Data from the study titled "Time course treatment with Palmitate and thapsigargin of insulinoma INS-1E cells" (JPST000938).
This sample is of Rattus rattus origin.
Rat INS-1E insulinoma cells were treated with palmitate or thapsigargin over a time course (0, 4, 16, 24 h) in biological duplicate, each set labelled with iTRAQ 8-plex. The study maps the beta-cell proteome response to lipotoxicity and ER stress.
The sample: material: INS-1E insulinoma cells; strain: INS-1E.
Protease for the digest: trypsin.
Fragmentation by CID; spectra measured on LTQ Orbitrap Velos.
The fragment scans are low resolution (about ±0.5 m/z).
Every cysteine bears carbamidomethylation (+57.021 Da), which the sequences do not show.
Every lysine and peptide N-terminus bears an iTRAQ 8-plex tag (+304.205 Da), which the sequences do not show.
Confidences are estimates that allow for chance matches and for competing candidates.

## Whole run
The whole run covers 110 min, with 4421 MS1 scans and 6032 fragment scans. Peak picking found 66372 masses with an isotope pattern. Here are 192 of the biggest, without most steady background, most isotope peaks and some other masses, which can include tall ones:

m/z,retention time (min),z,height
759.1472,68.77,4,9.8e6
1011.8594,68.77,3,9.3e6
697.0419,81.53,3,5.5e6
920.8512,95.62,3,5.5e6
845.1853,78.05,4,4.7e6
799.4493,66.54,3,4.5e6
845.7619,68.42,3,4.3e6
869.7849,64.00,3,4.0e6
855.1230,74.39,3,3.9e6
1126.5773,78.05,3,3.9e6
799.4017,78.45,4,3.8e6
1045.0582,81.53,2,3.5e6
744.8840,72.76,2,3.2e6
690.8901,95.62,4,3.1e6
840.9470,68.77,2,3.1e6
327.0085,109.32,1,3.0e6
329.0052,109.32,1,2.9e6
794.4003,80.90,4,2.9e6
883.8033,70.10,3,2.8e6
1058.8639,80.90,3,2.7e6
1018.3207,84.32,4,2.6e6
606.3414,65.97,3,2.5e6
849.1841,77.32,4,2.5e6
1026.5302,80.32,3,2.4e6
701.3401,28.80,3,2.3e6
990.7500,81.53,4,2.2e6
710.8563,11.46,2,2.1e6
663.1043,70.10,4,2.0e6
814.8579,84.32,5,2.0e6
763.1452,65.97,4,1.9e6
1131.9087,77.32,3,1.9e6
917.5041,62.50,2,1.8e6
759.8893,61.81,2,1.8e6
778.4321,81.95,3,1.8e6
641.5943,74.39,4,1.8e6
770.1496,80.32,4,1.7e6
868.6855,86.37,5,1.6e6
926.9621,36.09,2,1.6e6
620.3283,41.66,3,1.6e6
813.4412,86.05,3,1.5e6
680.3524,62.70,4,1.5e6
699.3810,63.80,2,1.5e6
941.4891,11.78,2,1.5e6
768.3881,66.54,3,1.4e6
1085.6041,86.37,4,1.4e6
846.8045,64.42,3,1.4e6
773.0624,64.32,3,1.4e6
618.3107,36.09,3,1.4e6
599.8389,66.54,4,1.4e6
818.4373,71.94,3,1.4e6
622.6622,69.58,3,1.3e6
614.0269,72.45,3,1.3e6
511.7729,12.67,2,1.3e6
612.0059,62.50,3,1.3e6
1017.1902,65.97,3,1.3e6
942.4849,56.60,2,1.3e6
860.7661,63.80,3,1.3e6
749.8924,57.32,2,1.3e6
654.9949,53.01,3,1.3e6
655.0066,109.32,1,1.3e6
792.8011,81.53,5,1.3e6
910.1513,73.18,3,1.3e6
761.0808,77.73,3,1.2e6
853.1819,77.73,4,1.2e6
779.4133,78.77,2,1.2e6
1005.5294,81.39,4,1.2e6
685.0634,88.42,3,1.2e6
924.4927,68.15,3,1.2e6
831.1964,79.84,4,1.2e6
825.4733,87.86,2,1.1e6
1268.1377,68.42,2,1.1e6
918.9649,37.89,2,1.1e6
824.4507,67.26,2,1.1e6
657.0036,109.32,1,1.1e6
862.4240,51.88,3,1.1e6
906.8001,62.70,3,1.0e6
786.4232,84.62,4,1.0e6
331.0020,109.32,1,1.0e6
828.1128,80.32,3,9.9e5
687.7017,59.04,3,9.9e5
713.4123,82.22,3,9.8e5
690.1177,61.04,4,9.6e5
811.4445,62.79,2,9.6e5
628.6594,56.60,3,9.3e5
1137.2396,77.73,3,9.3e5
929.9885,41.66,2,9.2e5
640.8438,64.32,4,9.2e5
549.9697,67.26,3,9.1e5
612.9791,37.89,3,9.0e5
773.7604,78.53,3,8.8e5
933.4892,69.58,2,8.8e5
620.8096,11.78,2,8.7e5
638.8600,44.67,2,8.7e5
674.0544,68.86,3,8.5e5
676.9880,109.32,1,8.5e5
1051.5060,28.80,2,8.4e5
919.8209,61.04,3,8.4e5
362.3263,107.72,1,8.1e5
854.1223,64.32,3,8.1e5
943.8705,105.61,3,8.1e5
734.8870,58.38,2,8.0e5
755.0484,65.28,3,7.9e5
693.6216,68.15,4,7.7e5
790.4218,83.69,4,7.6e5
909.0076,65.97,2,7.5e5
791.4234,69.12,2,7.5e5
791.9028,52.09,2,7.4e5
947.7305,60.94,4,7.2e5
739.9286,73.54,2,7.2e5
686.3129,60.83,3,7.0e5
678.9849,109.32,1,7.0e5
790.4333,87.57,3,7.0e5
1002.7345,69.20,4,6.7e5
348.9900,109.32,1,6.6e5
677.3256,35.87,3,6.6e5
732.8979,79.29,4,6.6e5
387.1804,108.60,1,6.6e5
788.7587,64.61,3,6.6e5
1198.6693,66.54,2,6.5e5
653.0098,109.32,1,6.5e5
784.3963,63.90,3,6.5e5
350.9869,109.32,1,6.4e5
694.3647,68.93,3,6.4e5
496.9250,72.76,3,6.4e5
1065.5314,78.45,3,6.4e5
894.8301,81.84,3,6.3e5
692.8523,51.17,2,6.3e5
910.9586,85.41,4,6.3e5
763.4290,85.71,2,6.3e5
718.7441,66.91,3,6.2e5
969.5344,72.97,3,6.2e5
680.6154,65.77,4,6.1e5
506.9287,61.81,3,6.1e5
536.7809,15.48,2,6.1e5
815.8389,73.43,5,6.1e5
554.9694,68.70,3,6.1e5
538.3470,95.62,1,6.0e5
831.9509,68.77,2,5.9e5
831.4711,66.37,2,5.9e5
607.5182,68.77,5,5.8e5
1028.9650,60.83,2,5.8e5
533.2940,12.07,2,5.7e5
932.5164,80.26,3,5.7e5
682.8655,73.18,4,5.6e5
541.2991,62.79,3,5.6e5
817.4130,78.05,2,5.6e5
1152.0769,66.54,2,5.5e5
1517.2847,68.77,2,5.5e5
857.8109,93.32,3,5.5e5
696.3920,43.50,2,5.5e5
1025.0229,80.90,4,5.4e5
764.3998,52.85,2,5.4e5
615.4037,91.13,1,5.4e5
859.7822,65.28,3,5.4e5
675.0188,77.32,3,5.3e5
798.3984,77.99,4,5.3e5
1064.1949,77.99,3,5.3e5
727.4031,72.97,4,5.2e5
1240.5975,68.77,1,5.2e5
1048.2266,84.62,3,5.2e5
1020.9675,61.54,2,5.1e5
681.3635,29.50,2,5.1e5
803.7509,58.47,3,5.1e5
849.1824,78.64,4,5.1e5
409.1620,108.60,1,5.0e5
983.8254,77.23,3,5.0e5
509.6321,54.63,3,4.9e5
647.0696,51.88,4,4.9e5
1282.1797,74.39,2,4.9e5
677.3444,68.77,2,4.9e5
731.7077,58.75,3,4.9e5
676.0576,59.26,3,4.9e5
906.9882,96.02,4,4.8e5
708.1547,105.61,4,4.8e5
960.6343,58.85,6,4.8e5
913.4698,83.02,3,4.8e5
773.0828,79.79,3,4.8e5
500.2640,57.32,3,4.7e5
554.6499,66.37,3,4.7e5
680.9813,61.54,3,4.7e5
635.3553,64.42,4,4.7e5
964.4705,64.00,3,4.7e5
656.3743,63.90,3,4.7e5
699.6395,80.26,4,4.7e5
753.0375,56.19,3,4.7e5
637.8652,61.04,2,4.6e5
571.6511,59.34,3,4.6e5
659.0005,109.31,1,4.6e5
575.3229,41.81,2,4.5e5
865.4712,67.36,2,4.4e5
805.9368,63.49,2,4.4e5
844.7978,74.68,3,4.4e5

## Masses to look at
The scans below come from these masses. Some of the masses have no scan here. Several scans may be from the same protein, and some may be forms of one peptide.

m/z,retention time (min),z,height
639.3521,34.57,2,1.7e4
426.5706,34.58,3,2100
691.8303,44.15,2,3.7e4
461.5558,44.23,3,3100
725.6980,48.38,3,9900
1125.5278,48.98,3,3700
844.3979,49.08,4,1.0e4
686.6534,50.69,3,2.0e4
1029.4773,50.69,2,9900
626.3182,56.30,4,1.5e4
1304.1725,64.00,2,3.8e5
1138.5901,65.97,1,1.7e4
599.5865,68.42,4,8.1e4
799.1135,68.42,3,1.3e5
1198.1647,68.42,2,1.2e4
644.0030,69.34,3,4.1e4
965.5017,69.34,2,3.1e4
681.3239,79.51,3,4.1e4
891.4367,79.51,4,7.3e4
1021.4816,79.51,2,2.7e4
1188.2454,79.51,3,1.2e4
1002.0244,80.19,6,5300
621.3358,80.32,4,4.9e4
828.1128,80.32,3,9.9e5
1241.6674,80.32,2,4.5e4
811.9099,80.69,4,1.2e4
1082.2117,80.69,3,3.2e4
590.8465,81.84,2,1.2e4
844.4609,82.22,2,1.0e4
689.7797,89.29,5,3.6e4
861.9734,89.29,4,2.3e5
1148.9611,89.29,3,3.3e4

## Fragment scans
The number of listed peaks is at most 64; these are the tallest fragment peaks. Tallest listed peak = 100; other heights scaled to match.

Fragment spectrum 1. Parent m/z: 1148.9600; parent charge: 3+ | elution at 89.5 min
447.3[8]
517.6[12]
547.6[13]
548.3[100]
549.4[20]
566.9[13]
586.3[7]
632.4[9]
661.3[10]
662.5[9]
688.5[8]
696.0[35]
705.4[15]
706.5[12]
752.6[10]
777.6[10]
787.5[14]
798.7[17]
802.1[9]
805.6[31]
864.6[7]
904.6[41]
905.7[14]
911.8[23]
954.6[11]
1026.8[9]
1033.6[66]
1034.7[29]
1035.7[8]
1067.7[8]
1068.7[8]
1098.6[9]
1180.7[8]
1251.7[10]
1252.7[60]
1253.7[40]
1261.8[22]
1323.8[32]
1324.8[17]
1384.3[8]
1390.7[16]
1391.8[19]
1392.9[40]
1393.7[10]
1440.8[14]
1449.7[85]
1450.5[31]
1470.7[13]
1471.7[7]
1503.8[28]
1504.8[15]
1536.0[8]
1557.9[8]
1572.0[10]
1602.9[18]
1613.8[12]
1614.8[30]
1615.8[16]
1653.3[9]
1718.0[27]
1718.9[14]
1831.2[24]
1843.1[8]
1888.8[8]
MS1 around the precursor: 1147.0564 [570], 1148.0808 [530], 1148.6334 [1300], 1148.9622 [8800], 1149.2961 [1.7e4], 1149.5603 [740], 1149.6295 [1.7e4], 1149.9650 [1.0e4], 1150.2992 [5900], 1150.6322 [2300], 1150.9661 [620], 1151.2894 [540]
Candidates, best first:
1) AAGTTVVEVEEIVDIGSFAPEDIHIPK [99%]
Source protein: Succinyl-CoA:3-ketoacid coenzyme A transferase 1, mitochondrial (Oxct1, B2GV06, Rattus norvegicus)
Interpreted peaks:
b2	447.3
y2	548.3
y2+i	549.4
y3	661.3
b5-H2O	688.5
b11^2	696.0
b6-H2O	787.5
y4	798.7
b13^2	802.1
b6	805.6
y13^2	864.6
b7	904.6
b7+i	905.7
y5	911.8
y6	1026.8
b8	1033.6
b8+i	1034.7
y8	1252.7
y8+i	1253.7
b10	1261.8
y9	1323.8
y9+i	1324.8
b11	1390.7
b24^2	1392.9
b25^2	1449.7
y10	1470.7
b12	1503.8
b12+i	1504.8
y11	1557.9
b13	1602.9
y12	1614.8
y12+i	1615.8
b14	1718.0
b14+i	1718.9
b15	1831.2
y14	1843.1

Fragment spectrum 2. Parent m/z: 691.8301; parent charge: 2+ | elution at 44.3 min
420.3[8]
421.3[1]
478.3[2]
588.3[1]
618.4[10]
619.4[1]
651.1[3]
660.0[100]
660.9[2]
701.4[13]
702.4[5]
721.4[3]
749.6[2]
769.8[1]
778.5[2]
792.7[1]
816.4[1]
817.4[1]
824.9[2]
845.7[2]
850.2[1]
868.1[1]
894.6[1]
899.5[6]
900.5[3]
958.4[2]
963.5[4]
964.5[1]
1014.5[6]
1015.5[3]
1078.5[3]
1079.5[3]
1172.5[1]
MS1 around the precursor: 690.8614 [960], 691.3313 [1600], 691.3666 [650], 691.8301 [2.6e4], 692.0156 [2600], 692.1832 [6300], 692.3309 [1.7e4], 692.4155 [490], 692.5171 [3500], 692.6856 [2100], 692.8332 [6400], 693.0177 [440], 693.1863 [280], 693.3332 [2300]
Candidates, best first:
1) DM[Oxidation]DLYSYR [90%]
Source protein: Methylmalonate-semialdehyde/malonate-semialdehyde dehydrogenase [acylating], mitochondrial (Aldh6a1, Q02253, Rattus norvegicus)
Interpreted peaks:
b1	420.3
b1+i	421.3
y5	701.4
y5+i	702.4
y7	963.5
y7+i	964.5

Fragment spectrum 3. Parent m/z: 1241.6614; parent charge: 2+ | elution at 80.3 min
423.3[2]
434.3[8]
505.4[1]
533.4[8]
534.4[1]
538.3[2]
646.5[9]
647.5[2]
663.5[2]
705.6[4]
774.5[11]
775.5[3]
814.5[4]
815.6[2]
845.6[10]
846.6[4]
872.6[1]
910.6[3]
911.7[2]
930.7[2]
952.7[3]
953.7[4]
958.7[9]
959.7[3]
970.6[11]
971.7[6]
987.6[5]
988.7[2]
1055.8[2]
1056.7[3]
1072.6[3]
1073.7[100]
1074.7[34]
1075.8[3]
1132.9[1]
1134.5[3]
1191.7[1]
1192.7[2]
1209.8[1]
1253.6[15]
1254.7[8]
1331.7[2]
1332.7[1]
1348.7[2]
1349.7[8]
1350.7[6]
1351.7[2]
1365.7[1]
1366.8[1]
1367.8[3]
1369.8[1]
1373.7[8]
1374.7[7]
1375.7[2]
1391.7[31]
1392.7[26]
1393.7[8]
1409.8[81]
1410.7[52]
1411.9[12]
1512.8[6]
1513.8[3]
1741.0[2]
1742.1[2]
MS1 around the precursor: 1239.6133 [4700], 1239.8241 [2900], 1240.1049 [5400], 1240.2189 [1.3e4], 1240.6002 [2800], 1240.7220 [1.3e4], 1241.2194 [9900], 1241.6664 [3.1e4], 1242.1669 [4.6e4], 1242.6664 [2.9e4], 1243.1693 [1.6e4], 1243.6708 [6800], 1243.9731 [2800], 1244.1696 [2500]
Candidates, best first:
1) EVLQALDPQVDYLRDFTR [99%]
Source protein: Microtubule-actin cross-linking factor 1 (Macf1, D3ZHV2, Rattus norvegicus)
Interpreted peaks:
y3	423.3
b1	434.3
a2	505.4
b2	533.4
b2+i	534.4
y4	538.3
b3	646.5
b3+i	647.5
y11^2	705.6
b4	774.5
b4+i	775.5
b5	845.6
b5+i	846.6
y7-H2O	952.7
y7-NH3	953.7
b6	958.7
b6+i	959.7
y7	970.6
y7+i	971.7
b7-NH3	1056.7
b7	1073.7
b7+i	1074.7
y11-H2O	1391.7
y11	1409.8
y11+i	1410.7
b11	1512.8
b11+i	1513.8

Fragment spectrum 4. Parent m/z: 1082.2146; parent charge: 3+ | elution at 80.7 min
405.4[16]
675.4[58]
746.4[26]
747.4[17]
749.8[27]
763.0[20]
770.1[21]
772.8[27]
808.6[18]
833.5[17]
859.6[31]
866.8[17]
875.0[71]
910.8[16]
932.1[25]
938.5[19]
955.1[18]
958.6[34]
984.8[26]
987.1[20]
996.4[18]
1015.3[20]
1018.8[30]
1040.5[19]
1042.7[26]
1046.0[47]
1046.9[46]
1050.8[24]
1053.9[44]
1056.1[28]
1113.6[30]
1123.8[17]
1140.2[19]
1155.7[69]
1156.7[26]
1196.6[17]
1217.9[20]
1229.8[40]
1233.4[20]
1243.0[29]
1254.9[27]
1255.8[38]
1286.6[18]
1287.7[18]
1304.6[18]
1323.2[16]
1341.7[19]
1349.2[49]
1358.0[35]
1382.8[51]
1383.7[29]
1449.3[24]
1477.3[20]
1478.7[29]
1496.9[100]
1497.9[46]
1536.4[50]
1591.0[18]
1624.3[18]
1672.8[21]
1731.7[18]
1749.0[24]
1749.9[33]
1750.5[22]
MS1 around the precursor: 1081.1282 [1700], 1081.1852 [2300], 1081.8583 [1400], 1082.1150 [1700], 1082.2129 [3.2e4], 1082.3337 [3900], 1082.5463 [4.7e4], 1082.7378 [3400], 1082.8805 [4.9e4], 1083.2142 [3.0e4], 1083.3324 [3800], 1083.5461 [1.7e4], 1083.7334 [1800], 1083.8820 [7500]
Candidates, best first:
1) IAEFGGYIVQNPGPDTYCVIAGSENIR [90%]
Source protein: DNA ligase (Lig4, A6IWS2, Rattus norvegicus)
Interpreted peaks:
y6	675.4
y7	746.4
y13^2	749.8
y8	859.6
y17^2 or b15^2	932.1
y9	958.6
y18-H2O^2	987.1
y18^2	996.4
b7	1042.7
b8	1155.7
b8+i	1156.7
b9	1254.9
b23^2	1358.0
y12	1382.8
y12+i	1383.7
b11	1496.9
y16	1749.0

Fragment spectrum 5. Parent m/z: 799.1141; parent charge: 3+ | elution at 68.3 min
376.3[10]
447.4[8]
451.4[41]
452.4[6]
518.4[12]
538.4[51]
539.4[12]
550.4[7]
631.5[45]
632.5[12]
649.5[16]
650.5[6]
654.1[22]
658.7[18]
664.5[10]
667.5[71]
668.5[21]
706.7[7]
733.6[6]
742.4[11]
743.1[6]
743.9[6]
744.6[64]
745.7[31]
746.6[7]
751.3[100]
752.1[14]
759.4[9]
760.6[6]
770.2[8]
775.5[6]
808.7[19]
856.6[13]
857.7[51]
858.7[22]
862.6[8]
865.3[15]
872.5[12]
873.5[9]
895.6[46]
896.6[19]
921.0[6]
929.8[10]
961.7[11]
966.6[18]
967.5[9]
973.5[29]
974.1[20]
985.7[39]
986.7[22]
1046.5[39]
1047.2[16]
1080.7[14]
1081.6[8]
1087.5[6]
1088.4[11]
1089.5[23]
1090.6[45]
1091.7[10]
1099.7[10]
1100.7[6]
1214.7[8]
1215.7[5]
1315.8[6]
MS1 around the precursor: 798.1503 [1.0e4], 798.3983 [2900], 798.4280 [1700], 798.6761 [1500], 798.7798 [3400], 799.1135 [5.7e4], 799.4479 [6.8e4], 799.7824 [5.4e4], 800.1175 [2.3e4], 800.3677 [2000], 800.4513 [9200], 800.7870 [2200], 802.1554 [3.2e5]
Candidates, best first:
1) AAALLLQNDTNADIESK [99%]
Source protein: Ankyrin-3 (Ank3, O70511, Rattus norvegicus)
Interpreted peaks:
b1	376.3
b2	447.4
y1	451.4
y1+i	452.4
b3	518.4
y2	538.4
y2+i	539.4
b8^2	550.4
b4	631.5
b4+i	632.5
b10^2	658.7
y3	667.5
y3+i	668.5
b5	744.6
b5+i	745.7
b12^2	751.3
y11^2	770.2
b13^2	808.7
b6	857.7
b6+i	858.7
b14^2	865.3
y5	895.6
y5+i	896.6
b15^2	929.8
y6	966.6
y6+i	967.5
b16^2	973.5
b7	985.7
b7+i	986.7
y7	1080.7
y7+i	1081.6
b8	1099.7
b8+i	1100.7
b9	1214.7
b9+i	1215.7
b10	1315.8

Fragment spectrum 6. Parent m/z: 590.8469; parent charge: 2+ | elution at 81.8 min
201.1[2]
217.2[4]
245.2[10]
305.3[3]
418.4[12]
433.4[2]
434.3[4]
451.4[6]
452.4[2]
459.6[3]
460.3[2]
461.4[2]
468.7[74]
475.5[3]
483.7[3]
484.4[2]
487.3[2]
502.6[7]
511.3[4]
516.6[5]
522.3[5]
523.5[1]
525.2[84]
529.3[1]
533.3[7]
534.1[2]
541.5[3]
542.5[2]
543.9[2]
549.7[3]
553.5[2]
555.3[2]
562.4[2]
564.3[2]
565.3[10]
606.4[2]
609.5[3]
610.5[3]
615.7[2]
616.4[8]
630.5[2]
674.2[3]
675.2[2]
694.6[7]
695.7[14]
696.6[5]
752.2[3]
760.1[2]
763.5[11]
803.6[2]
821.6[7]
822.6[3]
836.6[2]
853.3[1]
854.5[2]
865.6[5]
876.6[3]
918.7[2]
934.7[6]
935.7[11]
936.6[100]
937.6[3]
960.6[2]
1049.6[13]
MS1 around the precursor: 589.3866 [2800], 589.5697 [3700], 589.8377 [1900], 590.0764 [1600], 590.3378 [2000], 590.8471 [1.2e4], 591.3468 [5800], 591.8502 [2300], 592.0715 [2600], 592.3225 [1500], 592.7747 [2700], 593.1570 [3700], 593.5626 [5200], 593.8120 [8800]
Candidates, best first:
1) LFEGNALL [99%]
Source protein: Small ribosomal subunit protein uS4 (Rps9, P29314, Rattus norvegicus)
Interpreted peaks:
y2	245.2
b1	418.4
y5	487.3
b2	565.3
y6	616.4
b3	694.6
y7	763.5
b5	865.6
b6	936.6
b6+i	937.6
b7	1049.6

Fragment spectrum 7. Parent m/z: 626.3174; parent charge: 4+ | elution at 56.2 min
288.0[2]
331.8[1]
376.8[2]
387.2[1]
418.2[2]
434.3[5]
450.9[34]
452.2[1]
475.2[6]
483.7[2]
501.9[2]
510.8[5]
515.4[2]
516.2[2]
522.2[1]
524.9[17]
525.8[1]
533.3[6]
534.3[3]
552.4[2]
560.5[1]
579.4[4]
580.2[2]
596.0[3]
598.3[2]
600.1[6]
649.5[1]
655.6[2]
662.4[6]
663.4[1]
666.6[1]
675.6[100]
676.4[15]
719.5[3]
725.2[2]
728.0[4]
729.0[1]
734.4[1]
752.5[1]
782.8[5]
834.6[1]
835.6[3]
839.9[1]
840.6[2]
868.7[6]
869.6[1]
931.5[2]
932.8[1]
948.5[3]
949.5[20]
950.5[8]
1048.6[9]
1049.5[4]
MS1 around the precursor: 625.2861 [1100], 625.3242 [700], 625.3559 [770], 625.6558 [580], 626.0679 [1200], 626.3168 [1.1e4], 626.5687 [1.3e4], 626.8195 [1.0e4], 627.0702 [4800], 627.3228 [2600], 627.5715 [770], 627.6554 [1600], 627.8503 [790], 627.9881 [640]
Candidates, best first: unidentified

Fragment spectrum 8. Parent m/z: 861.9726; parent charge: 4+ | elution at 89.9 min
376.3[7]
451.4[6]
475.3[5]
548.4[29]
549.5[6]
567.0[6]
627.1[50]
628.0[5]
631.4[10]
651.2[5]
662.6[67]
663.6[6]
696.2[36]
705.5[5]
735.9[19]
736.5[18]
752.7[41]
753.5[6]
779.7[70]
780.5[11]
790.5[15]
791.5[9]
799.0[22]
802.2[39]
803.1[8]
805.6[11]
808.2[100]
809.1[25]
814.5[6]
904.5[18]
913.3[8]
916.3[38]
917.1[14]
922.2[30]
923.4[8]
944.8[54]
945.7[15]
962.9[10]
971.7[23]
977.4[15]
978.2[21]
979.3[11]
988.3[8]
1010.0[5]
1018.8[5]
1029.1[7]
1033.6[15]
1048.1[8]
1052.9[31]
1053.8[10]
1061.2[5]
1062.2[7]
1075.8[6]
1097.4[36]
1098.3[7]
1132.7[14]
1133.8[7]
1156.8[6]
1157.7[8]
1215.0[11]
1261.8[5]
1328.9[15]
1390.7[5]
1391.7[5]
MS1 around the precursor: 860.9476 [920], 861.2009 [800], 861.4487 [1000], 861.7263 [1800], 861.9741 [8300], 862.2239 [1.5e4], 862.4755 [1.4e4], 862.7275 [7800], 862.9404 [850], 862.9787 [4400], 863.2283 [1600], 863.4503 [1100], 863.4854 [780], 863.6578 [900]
The same neutral mass as scan 1, at another charge and at about the same time. Shared peaks include that scan's b6, b7, b8, b10, b11, b13^2 and y2.
Candidates, best first:
1) AAGTTVVEVEEIVDIGSFAPEDIHIPK [99%]
Source protein: Succinyl-CoA:3-ketoacid coenzyme A transferase 1, mitochondrial (Oxct1, B2GV06, Rattus norvegicus)
Interpreted peaks:
b1	376.3
y1	451.4
y2	548.4
y2+i	549.5
y8^2	627.1
b10^2	631.4
y9^2	662.6
y10^2	735.9
b12^2	752.7
y11^2	779.7
b13^2	802.2
b6	805.6
y12^2	808.2
b7	904.5
b15^2	916.3
y14^2	922.2
b16^2	944.8
y15^2	971.7
b17^2	988.3
b8	1033.6
b18-H2O^2	1052.9
b19^2	1097.4
b9	1132.7
b9+i	1133.8
b10	1261.8
b11	1390.7

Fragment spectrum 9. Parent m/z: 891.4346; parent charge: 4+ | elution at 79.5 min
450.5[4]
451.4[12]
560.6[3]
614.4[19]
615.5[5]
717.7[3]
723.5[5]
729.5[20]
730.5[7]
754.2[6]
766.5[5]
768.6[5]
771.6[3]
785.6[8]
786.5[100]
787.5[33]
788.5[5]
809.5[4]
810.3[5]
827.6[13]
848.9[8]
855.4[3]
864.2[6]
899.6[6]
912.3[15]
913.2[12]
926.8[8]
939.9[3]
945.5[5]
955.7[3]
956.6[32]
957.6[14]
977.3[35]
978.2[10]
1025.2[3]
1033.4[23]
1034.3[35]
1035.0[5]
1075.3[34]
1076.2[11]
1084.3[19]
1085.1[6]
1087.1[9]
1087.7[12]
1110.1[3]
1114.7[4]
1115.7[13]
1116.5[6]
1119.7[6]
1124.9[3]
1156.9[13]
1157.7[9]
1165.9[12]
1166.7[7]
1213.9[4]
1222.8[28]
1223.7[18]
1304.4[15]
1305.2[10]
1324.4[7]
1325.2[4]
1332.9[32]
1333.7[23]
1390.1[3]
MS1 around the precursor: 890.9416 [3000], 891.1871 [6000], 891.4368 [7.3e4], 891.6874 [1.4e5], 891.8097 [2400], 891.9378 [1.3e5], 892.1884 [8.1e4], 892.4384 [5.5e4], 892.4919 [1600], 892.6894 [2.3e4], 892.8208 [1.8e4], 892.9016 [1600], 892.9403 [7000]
Candidates, best first:
1) TM[Oxidation]VGFGPEDDHFVAELTYNYGIGDYK [99%]
Source protein: Glyoxalase domain-containing protein 4 (Glod4, Q5I0D1, Rattus norvegicus)
Interpreted peaks:
y5^2	450.5
y1	451.4
y7^2	560.6
y2	614.4
y2+i	615.5
y3	729.5
y3+i	730.5
y4-H2O	768.6
y4	786.5
y4+i	787.5
b12^2	827.6
y5	899.6
y14^2	955.7
y6	956.6
y6+i	957.6
b15^2	977.3
b16^2	1033.4
b17-H2O^2	1075.3
b17^2	1084.3
y7	1119.7
b18-H2O^2	1156.9
b18^2	1165.9
b19^2	1222.8
b20^2	1304.4
b21^2	1332.9

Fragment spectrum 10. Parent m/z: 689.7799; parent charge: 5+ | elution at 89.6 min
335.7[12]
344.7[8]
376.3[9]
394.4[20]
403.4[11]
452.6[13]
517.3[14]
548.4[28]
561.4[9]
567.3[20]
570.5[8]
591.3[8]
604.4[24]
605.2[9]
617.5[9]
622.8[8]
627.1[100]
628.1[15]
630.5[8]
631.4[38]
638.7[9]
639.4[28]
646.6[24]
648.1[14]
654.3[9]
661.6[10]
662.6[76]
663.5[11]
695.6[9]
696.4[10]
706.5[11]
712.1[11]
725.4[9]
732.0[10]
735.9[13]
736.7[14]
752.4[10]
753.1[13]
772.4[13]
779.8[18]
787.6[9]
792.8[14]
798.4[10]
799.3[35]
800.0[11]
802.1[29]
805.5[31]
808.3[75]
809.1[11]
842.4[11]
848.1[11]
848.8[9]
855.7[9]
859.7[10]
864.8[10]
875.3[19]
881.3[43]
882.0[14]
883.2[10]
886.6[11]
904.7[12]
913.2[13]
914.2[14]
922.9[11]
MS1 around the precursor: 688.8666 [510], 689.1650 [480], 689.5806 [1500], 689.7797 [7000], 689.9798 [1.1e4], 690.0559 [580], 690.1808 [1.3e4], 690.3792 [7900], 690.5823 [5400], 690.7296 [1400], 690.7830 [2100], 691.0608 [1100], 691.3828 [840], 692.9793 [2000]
Same neutral mass as scan 8, in a different charge state and at about the same time. Recurring here: scan 8's b6, b7, b10^2, b13^2, y2, y8^2, y9^2 and y12^2.
Candidates, best first:
1) AAGTTVVEVEEIVDIGSFAPEDIHIPK [99%]
Source protein: Succinyl-CoA:3-ketoacid coenzyme A transferase 1, mitochondrial (Oxct1, B2GV06, Rattus norvegicus)
Interpreted peaks:
b1	376.3
y2	548.4
y8^2	627.1
b10^2	631.4
y3	661.6
y9^2	662.6
b5	706.5
y4	798.4
b13^2	802.1
b6	805.5
y12^2	808.3
b14^2	859.7
y13^2	864.8
y21^3	881.3
b7-H2O	886.6
b7	904.7

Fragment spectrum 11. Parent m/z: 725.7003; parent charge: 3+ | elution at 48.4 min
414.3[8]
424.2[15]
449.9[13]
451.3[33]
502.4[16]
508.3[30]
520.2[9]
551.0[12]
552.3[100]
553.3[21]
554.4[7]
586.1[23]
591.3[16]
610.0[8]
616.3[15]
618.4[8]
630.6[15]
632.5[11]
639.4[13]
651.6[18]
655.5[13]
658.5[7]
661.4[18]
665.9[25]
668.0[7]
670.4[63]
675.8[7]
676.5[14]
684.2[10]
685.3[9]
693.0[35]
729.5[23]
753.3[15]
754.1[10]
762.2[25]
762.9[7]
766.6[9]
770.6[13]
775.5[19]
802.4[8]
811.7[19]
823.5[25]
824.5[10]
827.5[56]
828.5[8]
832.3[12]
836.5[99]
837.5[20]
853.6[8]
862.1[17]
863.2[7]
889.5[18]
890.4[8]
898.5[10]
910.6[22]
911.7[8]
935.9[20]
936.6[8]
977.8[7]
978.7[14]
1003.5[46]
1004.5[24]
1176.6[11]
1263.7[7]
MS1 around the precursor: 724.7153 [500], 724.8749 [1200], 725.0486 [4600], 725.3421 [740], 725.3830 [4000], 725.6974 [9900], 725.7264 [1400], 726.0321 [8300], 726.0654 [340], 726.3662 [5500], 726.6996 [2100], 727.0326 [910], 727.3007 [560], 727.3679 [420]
Candidates, best first: none found

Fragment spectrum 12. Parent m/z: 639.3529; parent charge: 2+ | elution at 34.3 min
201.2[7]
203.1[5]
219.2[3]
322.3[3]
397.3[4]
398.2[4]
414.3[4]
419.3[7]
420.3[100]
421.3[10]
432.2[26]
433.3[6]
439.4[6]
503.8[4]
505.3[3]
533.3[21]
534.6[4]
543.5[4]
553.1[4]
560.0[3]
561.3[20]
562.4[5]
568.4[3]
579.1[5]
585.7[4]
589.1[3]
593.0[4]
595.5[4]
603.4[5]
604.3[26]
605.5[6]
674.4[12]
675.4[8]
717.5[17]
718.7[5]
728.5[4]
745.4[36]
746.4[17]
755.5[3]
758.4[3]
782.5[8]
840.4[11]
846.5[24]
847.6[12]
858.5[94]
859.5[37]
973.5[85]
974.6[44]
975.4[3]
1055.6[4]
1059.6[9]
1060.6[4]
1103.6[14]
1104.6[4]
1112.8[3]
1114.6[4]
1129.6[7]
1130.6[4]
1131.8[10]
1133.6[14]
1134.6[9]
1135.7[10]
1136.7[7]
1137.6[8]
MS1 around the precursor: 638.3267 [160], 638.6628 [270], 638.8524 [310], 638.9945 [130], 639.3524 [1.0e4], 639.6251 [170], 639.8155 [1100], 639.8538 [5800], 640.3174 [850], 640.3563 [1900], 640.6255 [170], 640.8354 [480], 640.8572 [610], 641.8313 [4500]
Candidates, best first:
1) DIAIEQER [99%]
Source protein: Protein-tyrosine kinase 2-beta (Ptk2b, P70600, Rattus norvegicus)
Interpreted peaks:
y3-H2O	414.3
b1	420.3
b1+i	421.3
y3	432.2
y3+i	433.3
a2	505.3
b2	533.3
y4	561.3
y4+i	562.4
b3	604.3
b3+i	605.5
y5	674.4
b4	717.5
y6	745.4
y6+i	746.4
y7-H2O	840.4
b5	846.5
b5+i	847.6
y7	858.5
y7+i	859.5
b7	1103.6
b7+i	1104.6

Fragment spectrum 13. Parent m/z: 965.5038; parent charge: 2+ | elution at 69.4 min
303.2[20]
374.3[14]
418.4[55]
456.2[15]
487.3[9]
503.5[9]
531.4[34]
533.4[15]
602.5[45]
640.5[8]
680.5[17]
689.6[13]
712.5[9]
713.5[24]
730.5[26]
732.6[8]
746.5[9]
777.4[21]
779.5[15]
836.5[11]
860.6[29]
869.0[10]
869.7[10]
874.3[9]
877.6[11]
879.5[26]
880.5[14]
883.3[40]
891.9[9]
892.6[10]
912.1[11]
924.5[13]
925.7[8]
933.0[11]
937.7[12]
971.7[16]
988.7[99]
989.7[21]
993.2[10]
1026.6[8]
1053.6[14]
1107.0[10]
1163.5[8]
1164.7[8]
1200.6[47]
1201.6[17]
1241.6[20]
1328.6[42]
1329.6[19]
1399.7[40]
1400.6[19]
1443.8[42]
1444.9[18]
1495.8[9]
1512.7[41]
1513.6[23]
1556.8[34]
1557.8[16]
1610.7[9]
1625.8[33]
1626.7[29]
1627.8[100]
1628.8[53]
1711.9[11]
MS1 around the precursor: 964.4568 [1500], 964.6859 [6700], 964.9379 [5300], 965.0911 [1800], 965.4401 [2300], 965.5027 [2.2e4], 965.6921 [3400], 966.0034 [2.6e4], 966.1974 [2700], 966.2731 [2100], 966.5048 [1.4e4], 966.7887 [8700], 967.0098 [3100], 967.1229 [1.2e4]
Candidates, best first:
1) LLASGNQPDQDIAHF [99%]
Source protein: Microtubule-actin cross-linking factor 1 (Macf1, D3ZHV2, Rattus norvegicus)
Interpreted peaks:
y2	303.2
y3	374.3
b1	418.4
y4	487.3
a2	503.5
b2	531.4
b3 or y5	602.5
b4	689.6
y6-NH3	713.5
y6	730.5
b5	746.5
b6	860.6
b14^2	883.3
y8-H2O	924.5
b7	988.7
b7+i	989.7
y9-NH3	1053.6
b9	1200.6
b9+i	1201.6
y11	1241.6
y12	1328.6
y12+i	1329.6
y13	1399.7
y13+i	1400.6
b11	1443.8
b11+i	1444.9
y14-NH3	1495.8
y14	1512.7
y14+i	1513.6
b12	1556.8
b12+i	1557.8
b13	1627.8
b13+i	1628.8

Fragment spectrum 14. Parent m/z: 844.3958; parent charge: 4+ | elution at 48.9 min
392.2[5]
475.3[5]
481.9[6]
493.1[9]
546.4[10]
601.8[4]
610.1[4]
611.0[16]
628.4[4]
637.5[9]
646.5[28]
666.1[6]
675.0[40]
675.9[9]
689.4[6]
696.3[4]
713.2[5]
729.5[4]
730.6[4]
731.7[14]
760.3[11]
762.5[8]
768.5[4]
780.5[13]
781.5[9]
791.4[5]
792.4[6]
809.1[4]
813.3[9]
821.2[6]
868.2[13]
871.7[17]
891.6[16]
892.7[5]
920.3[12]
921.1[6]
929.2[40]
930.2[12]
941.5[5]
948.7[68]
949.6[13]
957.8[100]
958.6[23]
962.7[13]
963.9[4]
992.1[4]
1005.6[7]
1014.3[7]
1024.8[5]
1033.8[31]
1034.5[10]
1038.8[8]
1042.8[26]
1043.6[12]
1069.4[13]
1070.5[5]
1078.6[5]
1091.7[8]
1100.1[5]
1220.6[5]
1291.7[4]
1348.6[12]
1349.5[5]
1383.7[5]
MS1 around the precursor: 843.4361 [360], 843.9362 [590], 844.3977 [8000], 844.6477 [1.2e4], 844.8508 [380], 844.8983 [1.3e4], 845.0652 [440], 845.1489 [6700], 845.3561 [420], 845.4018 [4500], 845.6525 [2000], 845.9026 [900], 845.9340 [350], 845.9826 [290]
Candidates, best first:
1) STPTAEAEEAGIGDTPNM[Oxidation]EDQAAGHVTQAR [99%]
Source protein: Isoform Tau-C of Microtubule-associated protein tau (Mapt, P19332-3, Rattus norvegicus)
Interpreted peaks:
b1	392.2
b8^2	546.4
b9^2	611.0
b10^2	646.5
b11^2	675.0
b12^2	731.7
b13^2	760.3
b5	762.5
y7	768.5
y15^2	821.2
b15^2	868.2
y16^2	871.7
b6	891.6
b6+i	892.7
y17-H2O^2	920.3
y17^2	929.2
y18-H2O^2	948.7
y18^2	957.8
b7	962.7
b7+i	963.9
y19^2	1014.3
y20-H2O^2	1033.8
y20^2	1042.8
b8	1091.7
b9	1220.6
b10	1291.7
b11	1348.6
b11+i	1349.5

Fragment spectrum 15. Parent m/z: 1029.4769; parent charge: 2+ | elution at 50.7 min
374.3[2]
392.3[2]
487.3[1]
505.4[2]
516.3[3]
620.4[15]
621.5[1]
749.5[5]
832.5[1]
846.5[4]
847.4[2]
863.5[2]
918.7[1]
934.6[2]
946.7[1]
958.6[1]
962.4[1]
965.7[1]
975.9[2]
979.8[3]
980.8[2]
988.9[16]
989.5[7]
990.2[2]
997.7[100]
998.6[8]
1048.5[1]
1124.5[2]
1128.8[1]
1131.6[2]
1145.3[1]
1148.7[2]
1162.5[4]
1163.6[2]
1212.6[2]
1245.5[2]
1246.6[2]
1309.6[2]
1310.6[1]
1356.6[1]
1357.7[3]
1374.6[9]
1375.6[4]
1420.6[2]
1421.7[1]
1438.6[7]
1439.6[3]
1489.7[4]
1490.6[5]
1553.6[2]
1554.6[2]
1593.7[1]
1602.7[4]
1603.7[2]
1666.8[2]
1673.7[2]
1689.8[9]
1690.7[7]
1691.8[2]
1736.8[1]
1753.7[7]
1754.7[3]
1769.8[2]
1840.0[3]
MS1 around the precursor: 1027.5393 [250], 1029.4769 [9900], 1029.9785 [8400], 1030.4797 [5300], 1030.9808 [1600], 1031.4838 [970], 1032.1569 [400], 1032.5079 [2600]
Candidates, best first:
1) SIDEM[Oxidation]NNAW[Dioxidation]ENLNR [85%]
Source protein: Microtubule-actin cross-linking factor 1 (Macf1, D3ZHV2, Rattus norvegicus)
Interpreted peaks:
b1	392.3
b2-H2O	487.3
y4	516.3
b3	620.4
b3+i	621.5
b4	749.5
y6-NH3	846.5
y6-NH3+i	847.4
b7	1124.5
y9	1162.5
y9+i	1163.6
y10	1309.6
y10+i	1310.6
y11	1438.6
y11+i	1439.6
y13	1666.8
b12	1769.8

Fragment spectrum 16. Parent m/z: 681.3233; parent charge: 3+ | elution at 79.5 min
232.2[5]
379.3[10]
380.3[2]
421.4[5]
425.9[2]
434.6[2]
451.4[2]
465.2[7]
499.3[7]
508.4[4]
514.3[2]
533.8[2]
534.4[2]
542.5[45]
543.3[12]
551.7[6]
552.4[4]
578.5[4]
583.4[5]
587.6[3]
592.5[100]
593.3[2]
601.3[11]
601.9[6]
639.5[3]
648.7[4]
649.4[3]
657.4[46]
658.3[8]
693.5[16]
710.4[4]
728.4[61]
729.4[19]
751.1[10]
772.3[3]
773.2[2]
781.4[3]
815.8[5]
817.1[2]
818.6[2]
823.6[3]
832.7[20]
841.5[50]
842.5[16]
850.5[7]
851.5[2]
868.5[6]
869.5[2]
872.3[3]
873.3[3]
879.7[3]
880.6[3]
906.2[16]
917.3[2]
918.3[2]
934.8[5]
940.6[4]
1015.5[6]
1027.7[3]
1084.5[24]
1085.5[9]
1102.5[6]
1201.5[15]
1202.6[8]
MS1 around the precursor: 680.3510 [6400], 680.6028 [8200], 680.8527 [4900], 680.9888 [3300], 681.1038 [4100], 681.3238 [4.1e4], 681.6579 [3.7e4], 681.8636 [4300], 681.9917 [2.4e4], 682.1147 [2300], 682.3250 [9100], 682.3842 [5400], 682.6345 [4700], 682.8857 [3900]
Candidates, best first:
1) CSNDSFSVIADYFGR [99%]
Source protein: Vacuolar protein sorting-associated protein 11 homolog (Vps11, D3ZTB4, Rattus norvegicus)
Interpreted peaks:
y2	232.2
y3	379.3
y3+i	380.3
y7^2	421.4
b1	465.2
y9^2	514.3
b2-H2O	534.4
y4	542.5
b2	552.4
b8-H2O^2	592.5
b8^2	601.3
y5-H2O	639.5
y5	657.4
y5+i	658.3
b10^2	693.5
y6-H2O	710.4
y6	728.4
y6+i	729.4
b11^2	751.1
b4	781.4
b12^2	832.7
y7	841.5
y7+i	842.5
b5-H2O	850.5
b5-H2O+i	851.5
b5	868.5
b5+i	869.5
b13^2	906.2
y8	940.6
b6	1015.5
y9	1027.7
b7-H2O	1084.5
b7-H2O+i	1085.5
b7	1102.5
b8	1201.5
b8+i	1202.6

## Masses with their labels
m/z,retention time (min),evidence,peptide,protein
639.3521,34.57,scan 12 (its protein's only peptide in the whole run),DIAIEQER,Ptk2b (rests on one peptide)
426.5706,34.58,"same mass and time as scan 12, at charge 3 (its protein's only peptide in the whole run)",DIAIEQER,Ptk2b (rests on one peptide)
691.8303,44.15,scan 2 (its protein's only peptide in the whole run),DM[Oxidation]DLYSYR,Aldh6a1 (rests on one peptide)
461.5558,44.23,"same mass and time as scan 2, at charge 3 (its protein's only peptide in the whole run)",DM[Oxidation]DLYSYR,Aldh6a1 (rests on one peptide)
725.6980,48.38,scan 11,unassigned,-
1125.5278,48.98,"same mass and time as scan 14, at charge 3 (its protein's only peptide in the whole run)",STPTAEAEEAGIGDTPNM[Oxidation]EDQAAGHVTQAR,Mapt (rests on one peptide)
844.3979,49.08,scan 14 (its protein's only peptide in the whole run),STPTAEAEEAGIGDTPNM[Oxidation]EDQAAGHVTQAR,Mapt (rests on one peptide)
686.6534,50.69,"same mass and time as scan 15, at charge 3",SIDEM[Oxidation]NNAW[Dioxidation]ENLNR,Macf1
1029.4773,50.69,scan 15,SIDEM[Oxidation]NNAW[Dioxidation]ENLNR,Macf1
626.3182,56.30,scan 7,unassigned,-
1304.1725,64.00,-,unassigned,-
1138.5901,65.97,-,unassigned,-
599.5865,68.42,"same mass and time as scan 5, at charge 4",AAALLLQNDTNADIESK,Ank3
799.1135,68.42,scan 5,AAALLLQNDTNADIESK,Ank3
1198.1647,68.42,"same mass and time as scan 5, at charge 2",AAALLLQNDTNADIESK,Ank3
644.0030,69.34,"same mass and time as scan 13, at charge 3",LLASGNQPDQDIAHF,Macf1
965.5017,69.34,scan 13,LLASGNQPDQDIAHF,Macf1
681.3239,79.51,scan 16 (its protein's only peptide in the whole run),CSNDSFSVIADYFGR,Vps11 (rests on one peptide)
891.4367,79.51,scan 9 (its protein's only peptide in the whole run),TM[Oxidation]VGFGPEDDHFVAELTYNYGIGDYK,Glod4 (rests on one peptide)
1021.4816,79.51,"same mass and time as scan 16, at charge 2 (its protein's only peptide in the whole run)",CSNDSFSVIADYFGR,Vps11 (rests on one peptide)
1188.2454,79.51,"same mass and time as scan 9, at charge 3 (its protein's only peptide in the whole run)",TM[Oxidation]VGFGPEDDHFVAELTYNYGIGDYK,Glod4 (rests on one peptide)
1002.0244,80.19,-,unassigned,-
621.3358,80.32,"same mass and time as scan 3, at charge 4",EVLQALDPQVDYLRDFTR,Macf1
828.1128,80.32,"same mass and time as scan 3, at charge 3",EVLQALDPQVDYLRDFTR,Macf1
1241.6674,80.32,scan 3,EVLQALDPQVDYLRDFTR,Macf1
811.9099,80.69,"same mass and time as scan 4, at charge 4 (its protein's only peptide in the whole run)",IAEFGGYIVQNPGPDTYCVIAGSENIR,Lig4 (rests on one peptide)
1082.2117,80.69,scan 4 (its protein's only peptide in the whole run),IAEFGGYIVQNPGPDTYCVIAGSENIR,Lig4 (rests on one peptide)
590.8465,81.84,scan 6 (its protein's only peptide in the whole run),LFEGNALL,Rps9 (rests on one peptide)
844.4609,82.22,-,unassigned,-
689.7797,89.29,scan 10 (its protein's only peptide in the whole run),AAGTTVVEVEEIVDIGSFAPEDIHIPK,Oxct1 (rests on one peptide)
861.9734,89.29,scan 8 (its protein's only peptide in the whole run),AAGTTVVEVEEIVDIGSFAPEDIHIPK,Oxct1 (rests on one peptide)
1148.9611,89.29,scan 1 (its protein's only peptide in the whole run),AAGTTVVEVEEIVDIGSFAPEDIHIPK,Oxct1 (rests on one peptide)

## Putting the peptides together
- Scans 3, 13 and 15: 3 peptides of Microtubule-actin cross-linking factor 1 (Macf1, D3ZHV2, Rattus norvegicus). These scans cover residues 2176-2190, 2995-3012 and 4128-4141 of its 5430 residues.